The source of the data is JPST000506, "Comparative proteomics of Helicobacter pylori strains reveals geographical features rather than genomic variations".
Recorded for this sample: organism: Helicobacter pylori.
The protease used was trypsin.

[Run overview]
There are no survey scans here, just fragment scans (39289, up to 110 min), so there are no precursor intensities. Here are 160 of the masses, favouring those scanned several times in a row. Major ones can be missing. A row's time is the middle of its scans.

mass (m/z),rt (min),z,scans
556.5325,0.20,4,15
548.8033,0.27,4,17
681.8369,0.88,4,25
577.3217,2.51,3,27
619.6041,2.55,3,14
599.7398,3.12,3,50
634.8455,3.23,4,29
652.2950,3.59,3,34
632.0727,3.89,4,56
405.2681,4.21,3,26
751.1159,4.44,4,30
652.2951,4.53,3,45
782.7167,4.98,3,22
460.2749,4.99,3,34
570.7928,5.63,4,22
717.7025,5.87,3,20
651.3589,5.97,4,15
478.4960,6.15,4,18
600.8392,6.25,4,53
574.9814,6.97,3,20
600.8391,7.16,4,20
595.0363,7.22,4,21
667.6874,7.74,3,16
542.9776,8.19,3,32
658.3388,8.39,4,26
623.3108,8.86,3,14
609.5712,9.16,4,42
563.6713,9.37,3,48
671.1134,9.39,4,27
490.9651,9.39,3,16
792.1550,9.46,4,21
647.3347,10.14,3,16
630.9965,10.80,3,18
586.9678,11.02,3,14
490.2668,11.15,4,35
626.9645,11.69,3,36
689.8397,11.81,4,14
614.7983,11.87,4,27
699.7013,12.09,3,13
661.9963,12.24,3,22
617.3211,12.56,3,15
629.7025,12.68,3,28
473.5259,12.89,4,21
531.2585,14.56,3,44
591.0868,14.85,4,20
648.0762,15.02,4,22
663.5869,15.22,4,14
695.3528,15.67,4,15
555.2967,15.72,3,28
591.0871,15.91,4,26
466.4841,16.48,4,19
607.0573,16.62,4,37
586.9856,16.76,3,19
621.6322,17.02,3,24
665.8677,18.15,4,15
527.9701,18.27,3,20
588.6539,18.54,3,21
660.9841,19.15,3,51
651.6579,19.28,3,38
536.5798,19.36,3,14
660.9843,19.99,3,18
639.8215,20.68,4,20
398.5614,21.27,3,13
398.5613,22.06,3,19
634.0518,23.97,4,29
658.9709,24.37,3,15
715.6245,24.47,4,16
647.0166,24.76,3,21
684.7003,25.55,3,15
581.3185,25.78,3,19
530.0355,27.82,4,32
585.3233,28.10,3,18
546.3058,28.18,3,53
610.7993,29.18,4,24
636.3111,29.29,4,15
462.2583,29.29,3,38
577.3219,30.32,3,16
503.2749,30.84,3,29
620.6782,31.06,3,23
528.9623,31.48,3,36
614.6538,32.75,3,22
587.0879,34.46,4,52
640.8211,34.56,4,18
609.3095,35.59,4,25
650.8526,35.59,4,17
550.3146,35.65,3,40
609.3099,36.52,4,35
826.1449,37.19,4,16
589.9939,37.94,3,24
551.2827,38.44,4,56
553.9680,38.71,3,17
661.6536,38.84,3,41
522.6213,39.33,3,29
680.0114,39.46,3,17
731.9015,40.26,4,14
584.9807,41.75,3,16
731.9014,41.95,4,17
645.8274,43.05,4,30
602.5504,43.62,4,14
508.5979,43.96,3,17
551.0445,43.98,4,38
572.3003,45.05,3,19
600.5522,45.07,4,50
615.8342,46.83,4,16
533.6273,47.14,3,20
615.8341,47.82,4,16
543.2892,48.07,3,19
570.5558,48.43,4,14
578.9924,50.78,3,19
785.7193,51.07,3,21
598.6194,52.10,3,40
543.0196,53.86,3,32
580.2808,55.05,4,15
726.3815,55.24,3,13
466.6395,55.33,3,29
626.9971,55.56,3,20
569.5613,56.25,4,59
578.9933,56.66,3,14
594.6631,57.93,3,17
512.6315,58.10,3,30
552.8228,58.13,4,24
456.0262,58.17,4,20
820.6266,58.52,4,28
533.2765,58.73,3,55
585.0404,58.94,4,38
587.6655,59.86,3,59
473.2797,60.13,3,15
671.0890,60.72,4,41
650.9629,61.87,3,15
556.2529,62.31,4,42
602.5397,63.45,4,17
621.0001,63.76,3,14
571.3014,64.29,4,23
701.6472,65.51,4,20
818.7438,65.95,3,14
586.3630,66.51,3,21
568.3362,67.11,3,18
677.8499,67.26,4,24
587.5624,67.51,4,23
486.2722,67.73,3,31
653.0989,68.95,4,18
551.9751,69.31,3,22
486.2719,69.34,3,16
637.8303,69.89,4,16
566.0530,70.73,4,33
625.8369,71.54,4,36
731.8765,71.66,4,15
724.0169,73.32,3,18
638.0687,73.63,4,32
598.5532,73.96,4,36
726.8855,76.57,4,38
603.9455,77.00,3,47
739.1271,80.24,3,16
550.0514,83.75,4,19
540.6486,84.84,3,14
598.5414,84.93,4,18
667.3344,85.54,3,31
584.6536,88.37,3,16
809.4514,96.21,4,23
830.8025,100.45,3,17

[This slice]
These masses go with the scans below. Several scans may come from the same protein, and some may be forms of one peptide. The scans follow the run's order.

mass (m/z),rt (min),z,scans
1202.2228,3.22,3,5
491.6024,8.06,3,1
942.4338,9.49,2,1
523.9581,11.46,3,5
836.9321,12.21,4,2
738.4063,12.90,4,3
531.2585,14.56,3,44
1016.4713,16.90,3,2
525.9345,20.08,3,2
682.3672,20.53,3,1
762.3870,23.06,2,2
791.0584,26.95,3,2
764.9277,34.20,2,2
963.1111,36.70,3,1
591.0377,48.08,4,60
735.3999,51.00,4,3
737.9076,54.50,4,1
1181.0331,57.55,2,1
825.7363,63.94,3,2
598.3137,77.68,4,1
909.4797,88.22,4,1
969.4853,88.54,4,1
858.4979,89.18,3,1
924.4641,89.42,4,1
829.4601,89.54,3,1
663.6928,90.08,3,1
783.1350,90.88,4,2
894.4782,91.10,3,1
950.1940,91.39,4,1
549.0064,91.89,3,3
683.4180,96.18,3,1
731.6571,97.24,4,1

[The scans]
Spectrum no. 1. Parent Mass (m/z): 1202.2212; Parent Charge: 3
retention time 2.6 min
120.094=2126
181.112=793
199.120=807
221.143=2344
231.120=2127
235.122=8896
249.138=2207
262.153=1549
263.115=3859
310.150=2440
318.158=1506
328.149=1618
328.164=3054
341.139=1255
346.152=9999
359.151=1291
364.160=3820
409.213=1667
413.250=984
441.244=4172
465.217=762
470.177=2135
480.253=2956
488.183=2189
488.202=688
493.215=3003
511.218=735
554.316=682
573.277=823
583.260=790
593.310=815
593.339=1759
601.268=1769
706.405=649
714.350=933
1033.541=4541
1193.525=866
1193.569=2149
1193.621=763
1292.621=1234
Putative peptide: no confident match

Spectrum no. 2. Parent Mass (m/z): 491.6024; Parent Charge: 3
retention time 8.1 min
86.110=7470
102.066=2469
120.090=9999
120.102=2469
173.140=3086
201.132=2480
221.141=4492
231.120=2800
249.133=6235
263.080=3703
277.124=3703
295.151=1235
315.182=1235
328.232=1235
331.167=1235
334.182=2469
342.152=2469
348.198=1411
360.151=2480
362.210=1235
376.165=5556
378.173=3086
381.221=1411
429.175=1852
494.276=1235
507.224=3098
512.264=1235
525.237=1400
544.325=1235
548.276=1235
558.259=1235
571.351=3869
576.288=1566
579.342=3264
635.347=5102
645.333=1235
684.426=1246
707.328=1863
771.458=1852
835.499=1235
Putative peptide: no peptide assigned

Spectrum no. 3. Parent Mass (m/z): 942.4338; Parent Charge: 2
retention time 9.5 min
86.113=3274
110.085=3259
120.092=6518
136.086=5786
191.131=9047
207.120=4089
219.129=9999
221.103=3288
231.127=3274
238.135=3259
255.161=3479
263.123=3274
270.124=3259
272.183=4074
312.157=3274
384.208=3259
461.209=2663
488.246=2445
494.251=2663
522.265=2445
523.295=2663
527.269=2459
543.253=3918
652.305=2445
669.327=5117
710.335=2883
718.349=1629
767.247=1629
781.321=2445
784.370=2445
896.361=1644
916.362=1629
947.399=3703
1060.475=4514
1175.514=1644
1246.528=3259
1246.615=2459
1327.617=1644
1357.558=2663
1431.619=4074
Putative peptide: AFAYGQWIYDFYSPR, confident, 99%
From: Outer membrane beta-barrel protein HofB (hofB, A0A496H8L6)
Peak labels: 522.27 is y4, 669.33 is y5, 784.37 is y6, 947.40 is y7, 1060.48 is y8, 1246.62 is y9, 1431.62 is y11, 652.31 is y5-NH3, 1357.56 is y10-NH3

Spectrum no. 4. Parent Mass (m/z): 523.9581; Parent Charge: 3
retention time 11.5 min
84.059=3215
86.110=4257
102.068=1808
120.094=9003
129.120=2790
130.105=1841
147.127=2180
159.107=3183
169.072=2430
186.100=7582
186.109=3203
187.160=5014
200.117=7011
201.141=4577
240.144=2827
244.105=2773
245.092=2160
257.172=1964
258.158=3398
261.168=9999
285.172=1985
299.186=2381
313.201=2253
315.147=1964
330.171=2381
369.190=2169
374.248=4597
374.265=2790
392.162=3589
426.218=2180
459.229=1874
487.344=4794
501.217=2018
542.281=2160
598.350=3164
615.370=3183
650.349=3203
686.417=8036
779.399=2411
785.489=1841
Putative peptide: ANVWANEVAQILGGK, probable, 90%
From: a variant or close relative of Alanine--tRNA ligase (alaS, Q9ZJY5)
Peak labels: 374.25 is y4, 615.37 is y6, 686.42 is y7, 785.49 is y8, 542.28 is b5, 598.35 is y6-NH3

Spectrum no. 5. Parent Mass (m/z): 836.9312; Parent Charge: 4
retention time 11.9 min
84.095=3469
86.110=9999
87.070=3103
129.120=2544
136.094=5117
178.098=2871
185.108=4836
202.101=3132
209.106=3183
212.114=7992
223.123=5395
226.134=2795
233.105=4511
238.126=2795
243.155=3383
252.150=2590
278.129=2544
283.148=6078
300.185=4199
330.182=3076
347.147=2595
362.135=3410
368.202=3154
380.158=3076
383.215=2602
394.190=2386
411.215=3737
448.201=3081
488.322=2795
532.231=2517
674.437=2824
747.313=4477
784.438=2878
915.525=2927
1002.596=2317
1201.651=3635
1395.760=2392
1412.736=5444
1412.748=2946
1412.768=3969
Putative peptide: YSELGNTYNSITTALSNISNAQSLQNVVSKK, possible, 60%
From: a variant or close relative of Helicobacter outer membrane protein (HPATCC43504_01085, A0AAD1DB28), if the peptide is right
Peak labels: 674.44 is y6, 1002.60 is y9, 1201.65 is y11, 915.53 is y17²⁺, 380.16 is b3, 784.44 is y7-H2O, 233.11 is b2-H2O, 362.14 is b3-H2O, 532.23 is b5-H2O, 747.31 is b7-H2O

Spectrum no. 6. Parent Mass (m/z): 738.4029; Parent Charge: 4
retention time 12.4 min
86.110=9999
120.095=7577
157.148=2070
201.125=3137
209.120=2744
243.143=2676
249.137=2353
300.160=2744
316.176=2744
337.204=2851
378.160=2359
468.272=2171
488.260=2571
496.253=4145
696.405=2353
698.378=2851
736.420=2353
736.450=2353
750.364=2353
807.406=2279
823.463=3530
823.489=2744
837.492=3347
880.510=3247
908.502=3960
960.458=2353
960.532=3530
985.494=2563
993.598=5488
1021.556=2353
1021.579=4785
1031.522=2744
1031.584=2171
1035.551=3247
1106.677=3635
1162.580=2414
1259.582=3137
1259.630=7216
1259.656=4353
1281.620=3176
Putative peptide: ALEEVRPILIESDLLPMAHSSILFTR, probable, 90%
From: Polyribonucleotide nucleotidyltransferase (pnp, O25812)
Peak labels: 736.45 is y6, 823.46 is y7, 960.53 is y8, 1031.58 is y9, 1162.58 is y10, 1259.66 is y11, 698.38 is b6, 908.50 is b8, 1021.58 is b9, 837.49 is b15-H2O²⁺, 880.51 is a8, 993.60 is a9

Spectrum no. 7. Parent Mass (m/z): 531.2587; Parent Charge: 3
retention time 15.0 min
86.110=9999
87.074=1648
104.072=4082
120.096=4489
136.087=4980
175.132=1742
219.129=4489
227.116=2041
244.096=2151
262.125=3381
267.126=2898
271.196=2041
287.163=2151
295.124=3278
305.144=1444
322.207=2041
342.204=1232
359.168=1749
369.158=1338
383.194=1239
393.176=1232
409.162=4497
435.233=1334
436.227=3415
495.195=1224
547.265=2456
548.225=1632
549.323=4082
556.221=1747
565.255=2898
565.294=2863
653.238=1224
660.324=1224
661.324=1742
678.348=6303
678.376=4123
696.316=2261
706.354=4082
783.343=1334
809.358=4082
Putative peptide: unassigned

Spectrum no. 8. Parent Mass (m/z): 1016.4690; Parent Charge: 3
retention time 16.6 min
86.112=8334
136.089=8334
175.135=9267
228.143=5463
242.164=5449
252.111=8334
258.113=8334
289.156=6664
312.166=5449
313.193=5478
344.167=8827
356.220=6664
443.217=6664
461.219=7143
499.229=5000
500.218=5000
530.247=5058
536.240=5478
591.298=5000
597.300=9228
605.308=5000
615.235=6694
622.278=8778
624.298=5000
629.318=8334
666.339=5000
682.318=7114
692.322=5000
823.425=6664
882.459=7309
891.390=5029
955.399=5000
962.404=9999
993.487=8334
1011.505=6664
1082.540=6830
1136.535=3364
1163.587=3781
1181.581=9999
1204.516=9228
Putative peptide: GVELSSHLTSAVALIGDEQNAMMANWM[+15.9949]R, possible, 45%; else GVELSSHLTSAVALIGDEQNAMM[+15.9949]ANWMR, unlikely, 10%; else GVELSSHLTSAVALIGDEQNAM[+15.9949]MANWMR, unlikely, 5%
Positional isomers that this scan does not fully resolve.
From: Chaperone protein HtpG (htpG, A0AAE7P6Z3), if the peptide is right
Peak labels, taking the likeliest candidate: 622.28 is y4, 955.40 is y7, 823.43 is b8, 1011.51 is b10, 1082.54 is b11, 1181.58 is b12, 591.30 is b12²⁺, 629.32 is y5-CH4SO, 891.39 is y7-CH4SO, 1204.52 is y10-CH4SO, 692.32 is b7-H2O, 993.49 is b10-H2O, 1163.59 is b12-H2O

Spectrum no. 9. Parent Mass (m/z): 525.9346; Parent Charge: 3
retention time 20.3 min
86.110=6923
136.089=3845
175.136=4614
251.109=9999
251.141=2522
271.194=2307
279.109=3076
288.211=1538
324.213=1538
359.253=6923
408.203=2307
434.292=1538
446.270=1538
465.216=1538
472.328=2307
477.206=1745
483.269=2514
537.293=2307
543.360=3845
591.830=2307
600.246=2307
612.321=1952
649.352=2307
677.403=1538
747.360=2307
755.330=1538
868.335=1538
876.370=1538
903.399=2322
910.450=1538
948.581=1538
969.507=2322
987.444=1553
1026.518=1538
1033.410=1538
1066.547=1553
Putative peptide: unknown

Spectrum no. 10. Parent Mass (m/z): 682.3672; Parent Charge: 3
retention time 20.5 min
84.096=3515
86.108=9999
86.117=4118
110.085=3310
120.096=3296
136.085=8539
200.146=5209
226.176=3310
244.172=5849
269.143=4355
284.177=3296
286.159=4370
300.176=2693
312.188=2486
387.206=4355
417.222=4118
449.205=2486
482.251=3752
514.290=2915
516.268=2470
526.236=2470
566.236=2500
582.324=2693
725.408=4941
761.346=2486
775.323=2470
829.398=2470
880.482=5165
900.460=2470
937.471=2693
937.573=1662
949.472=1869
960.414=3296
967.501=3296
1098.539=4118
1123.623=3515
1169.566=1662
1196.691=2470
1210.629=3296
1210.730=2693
Putative peptide: no confident match

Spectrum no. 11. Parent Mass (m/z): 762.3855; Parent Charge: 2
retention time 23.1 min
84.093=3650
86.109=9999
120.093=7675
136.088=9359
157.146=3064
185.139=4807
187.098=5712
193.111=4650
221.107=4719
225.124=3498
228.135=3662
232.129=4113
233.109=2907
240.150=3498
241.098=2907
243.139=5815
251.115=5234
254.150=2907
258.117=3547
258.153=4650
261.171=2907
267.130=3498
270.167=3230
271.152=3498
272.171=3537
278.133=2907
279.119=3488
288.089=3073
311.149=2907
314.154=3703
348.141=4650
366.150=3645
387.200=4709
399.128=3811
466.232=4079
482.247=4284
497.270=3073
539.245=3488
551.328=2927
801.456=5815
Putative peptide: unidentified

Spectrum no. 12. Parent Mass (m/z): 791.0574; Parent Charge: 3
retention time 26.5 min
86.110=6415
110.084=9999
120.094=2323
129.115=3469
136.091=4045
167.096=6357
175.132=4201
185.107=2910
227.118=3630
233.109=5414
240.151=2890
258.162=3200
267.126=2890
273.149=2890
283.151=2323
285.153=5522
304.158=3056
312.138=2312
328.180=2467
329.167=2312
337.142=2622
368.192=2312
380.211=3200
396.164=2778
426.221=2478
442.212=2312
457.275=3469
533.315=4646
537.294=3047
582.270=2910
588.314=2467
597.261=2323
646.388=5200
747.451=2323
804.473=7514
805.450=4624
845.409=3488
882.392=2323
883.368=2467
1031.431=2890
Putative peptide: unknown

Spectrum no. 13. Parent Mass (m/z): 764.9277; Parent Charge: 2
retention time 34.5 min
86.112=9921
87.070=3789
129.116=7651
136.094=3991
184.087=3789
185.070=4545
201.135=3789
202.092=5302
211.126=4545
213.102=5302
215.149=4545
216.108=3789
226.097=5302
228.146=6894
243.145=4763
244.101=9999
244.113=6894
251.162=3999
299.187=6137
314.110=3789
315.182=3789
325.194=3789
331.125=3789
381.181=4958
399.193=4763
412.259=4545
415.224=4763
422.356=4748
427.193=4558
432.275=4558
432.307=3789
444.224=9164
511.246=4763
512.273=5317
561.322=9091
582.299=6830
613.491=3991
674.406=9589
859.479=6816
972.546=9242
Putative peptide: LSNEILNALETALK, probable, 90%
From: Hydrogenase biosynthesis protein HydD (hydD, A0A7K1P259)
Peak labels: 432.28 is y4, 561.32 is y5, 674.41 is y6, 859.48 is y8, 972.55 is y9, 427.19 is b4-NH3, 331.13 is internal SNE, 412.26 is internal ILNA

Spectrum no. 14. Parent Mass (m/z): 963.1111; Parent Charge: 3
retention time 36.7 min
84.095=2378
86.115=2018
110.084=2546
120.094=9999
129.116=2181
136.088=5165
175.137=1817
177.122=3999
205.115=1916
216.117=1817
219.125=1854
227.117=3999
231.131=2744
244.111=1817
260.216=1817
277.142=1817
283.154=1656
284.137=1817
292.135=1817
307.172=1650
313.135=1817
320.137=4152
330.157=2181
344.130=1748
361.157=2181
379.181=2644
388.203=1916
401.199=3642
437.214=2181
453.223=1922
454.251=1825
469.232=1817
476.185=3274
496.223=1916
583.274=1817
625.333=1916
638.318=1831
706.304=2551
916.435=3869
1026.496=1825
Putative peptide: GIISFVGSVPC[+57.0215]YDC[+57.0215]GEC[+57.0215]IAVC[+57.0215]PVGALS, possible, 45%
From: NADH-quinone oxidoreductase subunit G (F7218_03820, A0A7K1P0K7), if the peptide is right
Peak labels: nothing assigned

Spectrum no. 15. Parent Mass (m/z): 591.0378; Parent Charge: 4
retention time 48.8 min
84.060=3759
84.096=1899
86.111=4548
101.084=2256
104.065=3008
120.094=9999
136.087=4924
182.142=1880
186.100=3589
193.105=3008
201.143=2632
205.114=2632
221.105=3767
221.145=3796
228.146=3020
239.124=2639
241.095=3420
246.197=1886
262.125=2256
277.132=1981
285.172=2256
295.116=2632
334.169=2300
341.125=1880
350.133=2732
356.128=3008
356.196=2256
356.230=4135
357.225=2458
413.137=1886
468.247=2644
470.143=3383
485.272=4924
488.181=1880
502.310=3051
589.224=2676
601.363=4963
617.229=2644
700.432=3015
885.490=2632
Putative peptide: unknown

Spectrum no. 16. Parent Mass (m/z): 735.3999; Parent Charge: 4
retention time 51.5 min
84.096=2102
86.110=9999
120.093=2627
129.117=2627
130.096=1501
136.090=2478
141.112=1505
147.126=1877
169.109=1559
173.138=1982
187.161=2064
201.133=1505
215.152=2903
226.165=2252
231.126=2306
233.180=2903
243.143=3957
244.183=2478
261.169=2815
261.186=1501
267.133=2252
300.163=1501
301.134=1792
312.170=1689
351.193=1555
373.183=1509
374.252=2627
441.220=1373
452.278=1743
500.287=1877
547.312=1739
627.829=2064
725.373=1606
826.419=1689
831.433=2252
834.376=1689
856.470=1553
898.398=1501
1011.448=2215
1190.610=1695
Putative peptide: LFILGESLGGVESLVGIPALM[+15.9949]THAC[+57.0215]IPK, possible, 60%
From: a variant or close relative of Cystathionine gamma-synthase (metB, P56069), if the peptide is right
Peak labels: 725.37 is y6, 826.42 is y7, 627.83 is y11²⁺, 261.17 is b2, 374.25 is b3, 243.14 is b2-H2O

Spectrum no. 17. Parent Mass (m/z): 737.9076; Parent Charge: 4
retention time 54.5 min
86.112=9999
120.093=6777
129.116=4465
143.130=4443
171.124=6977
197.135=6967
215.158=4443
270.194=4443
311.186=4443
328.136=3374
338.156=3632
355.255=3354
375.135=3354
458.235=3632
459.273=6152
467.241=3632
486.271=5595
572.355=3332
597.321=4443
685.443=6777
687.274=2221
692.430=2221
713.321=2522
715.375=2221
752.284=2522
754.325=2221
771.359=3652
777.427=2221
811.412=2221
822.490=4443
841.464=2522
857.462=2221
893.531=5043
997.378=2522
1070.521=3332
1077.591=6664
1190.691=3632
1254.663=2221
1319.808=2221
Putative peptide: GIVVMNIPTANTIAAVELTM[+15.9949]AHLINAVR, probable, 85%
From: D-3-phosphoglycerate dehydrogenase (HG562_05120, A0AAE7P847)
Peak labels: 459.27 is y4, 572.36 is y5, 685.44 is y6, 822.49 is y7, 893.53 is y8, 1254.66 is y11, 777.43 is y14²⁺, 1190.69 is y11-CH4SO, 597.32 is b6-NH3, 129.12 is imm(R)

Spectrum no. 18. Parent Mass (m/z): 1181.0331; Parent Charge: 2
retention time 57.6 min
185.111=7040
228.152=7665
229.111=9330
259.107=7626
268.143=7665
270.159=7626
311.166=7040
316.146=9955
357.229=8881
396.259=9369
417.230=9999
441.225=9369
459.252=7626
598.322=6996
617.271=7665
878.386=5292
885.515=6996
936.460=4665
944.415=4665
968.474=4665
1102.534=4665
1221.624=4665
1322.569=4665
Putative peptide: unidentified

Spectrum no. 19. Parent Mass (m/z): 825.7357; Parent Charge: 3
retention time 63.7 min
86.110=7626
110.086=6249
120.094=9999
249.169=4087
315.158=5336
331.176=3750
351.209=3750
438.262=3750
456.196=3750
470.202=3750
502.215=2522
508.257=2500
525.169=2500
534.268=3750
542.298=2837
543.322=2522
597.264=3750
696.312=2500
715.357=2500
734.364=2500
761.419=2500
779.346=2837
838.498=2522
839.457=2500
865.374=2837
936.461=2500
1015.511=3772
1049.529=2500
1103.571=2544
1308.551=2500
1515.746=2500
Putative peptide: unknown

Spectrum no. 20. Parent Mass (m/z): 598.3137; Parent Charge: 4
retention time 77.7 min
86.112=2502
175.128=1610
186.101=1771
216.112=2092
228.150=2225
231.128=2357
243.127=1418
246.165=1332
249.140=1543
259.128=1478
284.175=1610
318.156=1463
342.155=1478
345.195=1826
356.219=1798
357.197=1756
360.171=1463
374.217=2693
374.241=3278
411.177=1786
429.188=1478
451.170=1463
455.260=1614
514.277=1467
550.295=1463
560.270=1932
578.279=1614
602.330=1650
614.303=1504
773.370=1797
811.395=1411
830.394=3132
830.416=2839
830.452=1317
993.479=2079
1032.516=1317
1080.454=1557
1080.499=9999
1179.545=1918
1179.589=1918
Putative peptide: GLGNILSNMVYEESLNNNAIPK, possible, 60%
From: a variant or close relative of Toxin (F7218_05675, A0A7K1P1H8), if the peptide is right
Peak labels: 550.30 is y10²⁺, 811.40 is y14²⁺, 455.26 is b5

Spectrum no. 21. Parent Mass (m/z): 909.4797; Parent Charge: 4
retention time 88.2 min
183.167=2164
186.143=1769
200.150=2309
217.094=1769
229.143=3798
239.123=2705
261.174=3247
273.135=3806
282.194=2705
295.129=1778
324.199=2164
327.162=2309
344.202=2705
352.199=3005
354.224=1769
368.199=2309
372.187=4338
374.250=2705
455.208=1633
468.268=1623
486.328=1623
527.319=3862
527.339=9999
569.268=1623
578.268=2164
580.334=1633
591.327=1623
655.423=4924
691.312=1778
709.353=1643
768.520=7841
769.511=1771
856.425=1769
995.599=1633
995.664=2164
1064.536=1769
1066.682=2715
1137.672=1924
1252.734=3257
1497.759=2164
Putative peptide: SANVILFIDEIHTIVGAGASEGGMDAANILKPALAR, possible, 60%
From: Chaperone protein ClpB (HGK51_01360, A0ABD7CAX2), if the peptide is right
Peak labels: 527.34 is y5, 655.42 is y6, 768.52 is y7, 995.66 is y9, 1066.68 is y10, 1137.67 is y11, 1252.73 is y12, 372.19 is b4, 580.33 is b6-H2O, 352.20 is internal IHT, 374.25 is internal ILF, 769.51 is y7 isotope

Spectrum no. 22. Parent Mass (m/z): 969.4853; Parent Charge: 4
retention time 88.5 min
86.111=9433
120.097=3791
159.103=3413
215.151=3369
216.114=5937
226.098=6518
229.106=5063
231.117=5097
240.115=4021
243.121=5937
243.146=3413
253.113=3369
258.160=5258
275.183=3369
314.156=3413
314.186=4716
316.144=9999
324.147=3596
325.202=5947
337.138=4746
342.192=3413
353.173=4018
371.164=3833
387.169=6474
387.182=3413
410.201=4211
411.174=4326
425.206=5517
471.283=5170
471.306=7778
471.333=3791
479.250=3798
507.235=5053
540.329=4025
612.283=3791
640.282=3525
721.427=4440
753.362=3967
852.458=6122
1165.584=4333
Putative peptide: WEAMQQNGALLQNALTENNIAEIVSQWTHIPVQK, possible, 60%
From: Chaperone protein ClpB (HGK51_01360, A0ABD7CAX2), if the peptide is right
Peak labels: 471.28 is y4, 721.43 is y6, 387.17 is b3

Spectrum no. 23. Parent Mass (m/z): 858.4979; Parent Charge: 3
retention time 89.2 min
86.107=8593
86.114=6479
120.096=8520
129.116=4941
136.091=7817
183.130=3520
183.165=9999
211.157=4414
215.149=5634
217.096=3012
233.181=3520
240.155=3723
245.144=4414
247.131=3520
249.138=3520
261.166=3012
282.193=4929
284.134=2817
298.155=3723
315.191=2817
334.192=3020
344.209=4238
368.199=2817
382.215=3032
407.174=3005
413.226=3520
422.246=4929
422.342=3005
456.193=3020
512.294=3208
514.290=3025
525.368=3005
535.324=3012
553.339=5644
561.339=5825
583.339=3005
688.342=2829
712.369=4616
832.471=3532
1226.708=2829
Putative peptide: not identified

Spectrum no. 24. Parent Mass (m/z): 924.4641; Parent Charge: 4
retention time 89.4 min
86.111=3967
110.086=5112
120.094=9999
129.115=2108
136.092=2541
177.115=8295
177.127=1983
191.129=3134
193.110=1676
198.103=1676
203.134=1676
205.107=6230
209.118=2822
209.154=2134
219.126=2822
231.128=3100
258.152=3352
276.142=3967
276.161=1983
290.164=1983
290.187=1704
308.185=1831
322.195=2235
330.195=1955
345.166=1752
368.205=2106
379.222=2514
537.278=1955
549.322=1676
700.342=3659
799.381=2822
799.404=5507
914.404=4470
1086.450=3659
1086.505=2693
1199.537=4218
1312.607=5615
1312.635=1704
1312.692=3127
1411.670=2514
Putative peptide: GFAFASGLAGIHAVFSLLQSGDHVLLGDDVYGGTFR, probable, 90%
From: Cystathionine gamma-synthase (metB, P56069)
Peak labels: 322.20 is y2, 537.28 is y5, 700.34 is y6, 799.40 is y7, 914.40 is y8, 1086.51 is y10, 1199.54 is y11, 1312.64 is y12, 1411.67 is y13, 276.14 is b3, 129.12 is imm(R)

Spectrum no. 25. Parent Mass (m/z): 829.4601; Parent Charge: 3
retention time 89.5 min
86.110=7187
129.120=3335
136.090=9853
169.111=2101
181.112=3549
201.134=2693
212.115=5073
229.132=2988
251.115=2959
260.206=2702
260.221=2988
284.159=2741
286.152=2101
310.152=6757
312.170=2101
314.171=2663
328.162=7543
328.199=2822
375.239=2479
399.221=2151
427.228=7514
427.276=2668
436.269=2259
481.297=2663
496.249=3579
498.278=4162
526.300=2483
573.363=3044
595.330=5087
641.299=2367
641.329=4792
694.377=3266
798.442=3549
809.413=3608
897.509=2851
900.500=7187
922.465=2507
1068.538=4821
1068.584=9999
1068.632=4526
Putative peptide: unknown

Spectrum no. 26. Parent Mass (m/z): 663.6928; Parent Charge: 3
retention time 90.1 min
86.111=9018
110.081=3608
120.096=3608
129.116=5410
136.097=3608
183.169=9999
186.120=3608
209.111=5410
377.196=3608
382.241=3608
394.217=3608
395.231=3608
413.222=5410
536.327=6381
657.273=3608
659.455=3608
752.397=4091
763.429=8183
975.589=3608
Putative peptide: EPVSEDFLPLVVQFLEK, probable, 85%
From: Polyribonucleotide nucleotidyltransferase (pnp, O25812)
Peak labels: 536.33 is y4, 763.43 is y6, 975.59 is y8, 657.27 is b6, 186.12 is y3-H2O²⁺

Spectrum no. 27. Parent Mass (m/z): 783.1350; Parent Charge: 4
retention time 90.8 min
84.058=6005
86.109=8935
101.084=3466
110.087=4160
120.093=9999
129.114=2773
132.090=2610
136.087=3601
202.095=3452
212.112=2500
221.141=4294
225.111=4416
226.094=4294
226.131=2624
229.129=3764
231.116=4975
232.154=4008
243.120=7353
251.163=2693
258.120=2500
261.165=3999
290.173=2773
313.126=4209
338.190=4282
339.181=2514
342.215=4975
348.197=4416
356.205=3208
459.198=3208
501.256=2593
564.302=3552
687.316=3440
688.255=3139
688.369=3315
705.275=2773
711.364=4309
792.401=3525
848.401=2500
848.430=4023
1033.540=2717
Putative peptide: SNQEYTFQTEINQLLDLMIHSLYSNK, possible, 60%
From: Chaperone protein HtpG (htpG, A0AAE7P6Z3), if the peptide is right
Peak labels: 261.17 is y2, 348.20 is y3, 711.36 is y6, 356.21 is y6²⁺, 848.43 is y7, 202.10 is b2, 459.20 is b4, 313.13 is b3-NH3, 705.28 is b6-H2O

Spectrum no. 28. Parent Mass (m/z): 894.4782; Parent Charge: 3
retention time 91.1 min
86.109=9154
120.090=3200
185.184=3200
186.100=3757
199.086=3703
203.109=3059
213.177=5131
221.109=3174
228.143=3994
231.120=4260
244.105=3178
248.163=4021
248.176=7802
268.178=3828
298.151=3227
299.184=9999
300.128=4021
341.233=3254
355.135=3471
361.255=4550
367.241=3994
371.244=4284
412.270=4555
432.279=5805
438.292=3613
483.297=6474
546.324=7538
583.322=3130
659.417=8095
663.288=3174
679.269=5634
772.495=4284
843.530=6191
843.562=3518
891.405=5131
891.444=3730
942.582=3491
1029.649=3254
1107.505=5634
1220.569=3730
Putative peptide: VLYGSQNEFSLLATESVALLNALTK, probable, 90%
From: Hop family outer membrane protein HopG (hopG, A0A7K1NYY5)
Peak labels: 248.16 is y2, 361.26 is y3, 432.28 is y4, 546.32 is y5, 659.42 is y6, 772.50 is y7, 843.53 is y8, 942.58 is y9, 1029.65 is y10, 891.41 is b8, 1107.51 is b10-H2O, 1220.57 is b11-H2O

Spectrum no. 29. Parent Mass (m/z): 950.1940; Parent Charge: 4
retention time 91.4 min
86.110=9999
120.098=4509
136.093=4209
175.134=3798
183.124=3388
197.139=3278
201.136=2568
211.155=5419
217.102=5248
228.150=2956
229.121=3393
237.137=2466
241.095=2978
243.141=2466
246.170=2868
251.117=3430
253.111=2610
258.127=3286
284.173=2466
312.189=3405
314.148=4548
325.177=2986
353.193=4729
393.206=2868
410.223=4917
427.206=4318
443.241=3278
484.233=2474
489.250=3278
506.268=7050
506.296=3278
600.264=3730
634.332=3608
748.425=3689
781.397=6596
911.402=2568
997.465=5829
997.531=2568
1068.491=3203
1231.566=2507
Putative peptide: LNNFDSSLFAPLMEEISELTSLDYASEFQPSFR, unlikely, 30%; else LNNFDSSLFAPLMEEISALTSLDYESEFQPSFR, unlikely, 15%; else LNNFDSSLFAPLMEEISELTGLDYTSEFQPSFR, unlikely, 15%
More than one peptide fits the precursor and some of the fragments.
From: a variant or close relative of Alanine--tRNA ligase (alaS, Q9ZJY5), if the peptide is right
Peak labels, taking the likeliest candidate: 506.27 is y4, 634.33 is y5, 781.40 is y6, 997.47 is y8, 1068.49 is y9, 1231.57 is y10, 489.25 is b4, 443.24 is internal ISEL, 600.26 is internal PLMEE

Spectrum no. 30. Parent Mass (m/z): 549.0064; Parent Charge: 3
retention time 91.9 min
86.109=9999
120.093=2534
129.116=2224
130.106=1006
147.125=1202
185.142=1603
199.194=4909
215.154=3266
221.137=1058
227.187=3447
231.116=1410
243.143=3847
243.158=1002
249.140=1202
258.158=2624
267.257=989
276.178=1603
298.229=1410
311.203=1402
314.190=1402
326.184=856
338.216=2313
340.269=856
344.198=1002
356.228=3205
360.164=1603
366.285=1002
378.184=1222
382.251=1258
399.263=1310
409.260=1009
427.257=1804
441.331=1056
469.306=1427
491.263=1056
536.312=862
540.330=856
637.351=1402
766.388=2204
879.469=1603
Putative peptide: LLELLALLETFIEK, probable, 90%
From: DUF2018 family protein (BIZ48_00620, A0A1Q9JB95)
Peak labels: 536.31 is y4, 637.35 is y5, 766.39 is y6, 879.47 is y7, 356.23 is b3, 469.31 is b4, 338.22 is b3-H2O

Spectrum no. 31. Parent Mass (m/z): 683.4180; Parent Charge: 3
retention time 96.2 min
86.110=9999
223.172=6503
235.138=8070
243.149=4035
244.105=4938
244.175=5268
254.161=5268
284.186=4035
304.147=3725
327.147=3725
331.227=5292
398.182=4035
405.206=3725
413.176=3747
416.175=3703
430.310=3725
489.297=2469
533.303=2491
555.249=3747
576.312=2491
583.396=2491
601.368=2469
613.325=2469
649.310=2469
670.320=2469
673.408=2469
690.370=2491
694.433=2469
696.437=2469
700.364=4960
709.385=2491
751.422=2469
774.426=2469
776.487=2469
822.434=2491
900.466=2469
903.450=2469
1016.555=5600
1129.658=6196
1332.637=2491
Putative peptide: no confident match

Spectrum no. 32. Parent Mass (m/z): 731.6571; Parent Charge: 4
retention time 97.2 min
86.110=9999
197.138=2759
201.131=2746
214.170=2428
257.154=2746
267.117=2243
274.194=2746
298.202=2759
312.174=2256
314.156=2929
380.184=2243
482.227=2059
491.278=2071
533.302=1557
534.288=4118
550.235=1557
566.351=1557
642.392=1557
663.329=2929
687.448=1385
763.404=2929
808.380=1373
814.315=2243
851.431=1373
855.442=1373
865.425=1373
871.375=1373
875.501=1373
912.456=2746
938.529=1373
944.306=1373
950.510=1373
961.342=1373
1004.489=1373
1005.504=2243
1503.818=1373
Putative peptide: none found

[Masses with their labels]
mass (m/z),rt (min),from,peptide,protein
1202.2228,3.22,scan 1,unknown,-
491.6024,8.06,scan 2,unknown,-
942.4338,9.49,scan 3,AFAYGQWIYDFYSPR,hofB
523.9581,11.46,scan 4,ANVWANEVAQILGGK,a variant or close relative of alaS
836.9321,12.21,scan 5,YSELGNTYNSITTALSNISNAQSLQNVVSKK (uncertain),"a variant or close relative of Helicobacter outer membrane protein (A0AAD1DB28), if the peptide is right"
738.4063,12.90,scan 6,ALEEVRPILIESDLLPMAHSSILFTR,pnp
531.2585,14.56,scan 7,unknown,-
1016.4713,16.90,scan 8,GVELSSHLTSAVALIGDEQNAMMANWM[+15.9949]R (only a guess),"htpG, if the peptide is right"
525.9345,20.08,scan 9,unknown,-
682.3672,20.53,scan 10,unknown,-
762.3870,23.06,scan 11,unknown,-
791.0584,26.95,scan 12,unknown,-
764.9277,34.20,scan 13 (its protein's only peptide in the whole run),LSNEILNALETALK,hydD (rests on one peptide)
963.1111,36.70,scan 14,GIISFVGSVPC[+57.0215]YDC[+57.0215]GEC[+57.0215]IAVC[+57.0215]PVGALS (only a guess),"NADH-quinone oxidoreductase subunit G (A0A7K1P0K7), if the peptide is right"
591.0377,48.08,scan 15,unknown,-
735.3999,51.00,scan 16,LFILGESLGGVESLVGIPALM[+15.9949]THAC[+57.0215]IPK (uncertain),"a variant or close relative of metB, if the peptide is right"
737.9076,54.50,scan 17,GIVVMNIPTANTIAAVELTM[+15.9949]AHLINAVR,D-3-phosphoglycerate dehydrogenase (A0AAE7P847)
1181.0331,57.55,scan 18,unknown,-
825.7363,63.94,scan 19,unknown,-
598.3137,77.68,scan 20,GLGNILSNMVYEESLNNNAIPK (uncertain),"a variant or close relative of Toxin (A0A7K1P1H8), if the peptide is right"
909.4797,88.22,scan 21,SANVILFIDEIHTIVGAGASEGGMDAANILKPALAR (uncertain),"Chaperone protein ClpB (A0ABD7CAX2), if the peptide is right"
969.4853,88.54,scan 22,WEAMQQNGALLQNALTENNIAEIVSQWTHIPVQK (uncertain),"Chaperone protein ClpB (A0ABD7CAX2), if the peptide is right"
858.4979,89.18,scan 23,unknown,-
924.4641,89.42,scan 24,GFAFASGLAGIHAVFSLLQSGDHVLLGDDVYGGTFR,metB
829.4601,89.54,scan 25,unknown,-
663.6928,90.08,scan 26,EPVSEDFLPLVVQFLEK,pnp
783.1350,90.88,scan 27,SNQEYTFQTEINQLLDLMIHSLYSNK (uncertain),"htpG, if the peptide is right"
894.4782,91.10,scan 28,VLYGSQNEFSLLATESVALLNALTK,hopG
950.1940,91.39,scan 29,LNNFDSSLFAPLMEEISELTSLDYASEFQPSFR (only a guess),"a variant or close relative of alaS, if the peptide is right"
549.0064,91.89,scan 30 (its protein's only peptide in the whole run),LLELLALLETFIEK,DUF2018 family protein (A0A1Q9JB95) (rests on one peptide)
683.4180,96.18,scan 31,unknown,-
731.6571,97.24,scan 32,unknown,-

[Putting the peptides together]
- Scans 6 and 26: 2 peptides of Polyribonucleotide nucleotidyltransferase (pnp, O25812). These scans cover residues 46-62 and 319-344 of its 688 residues.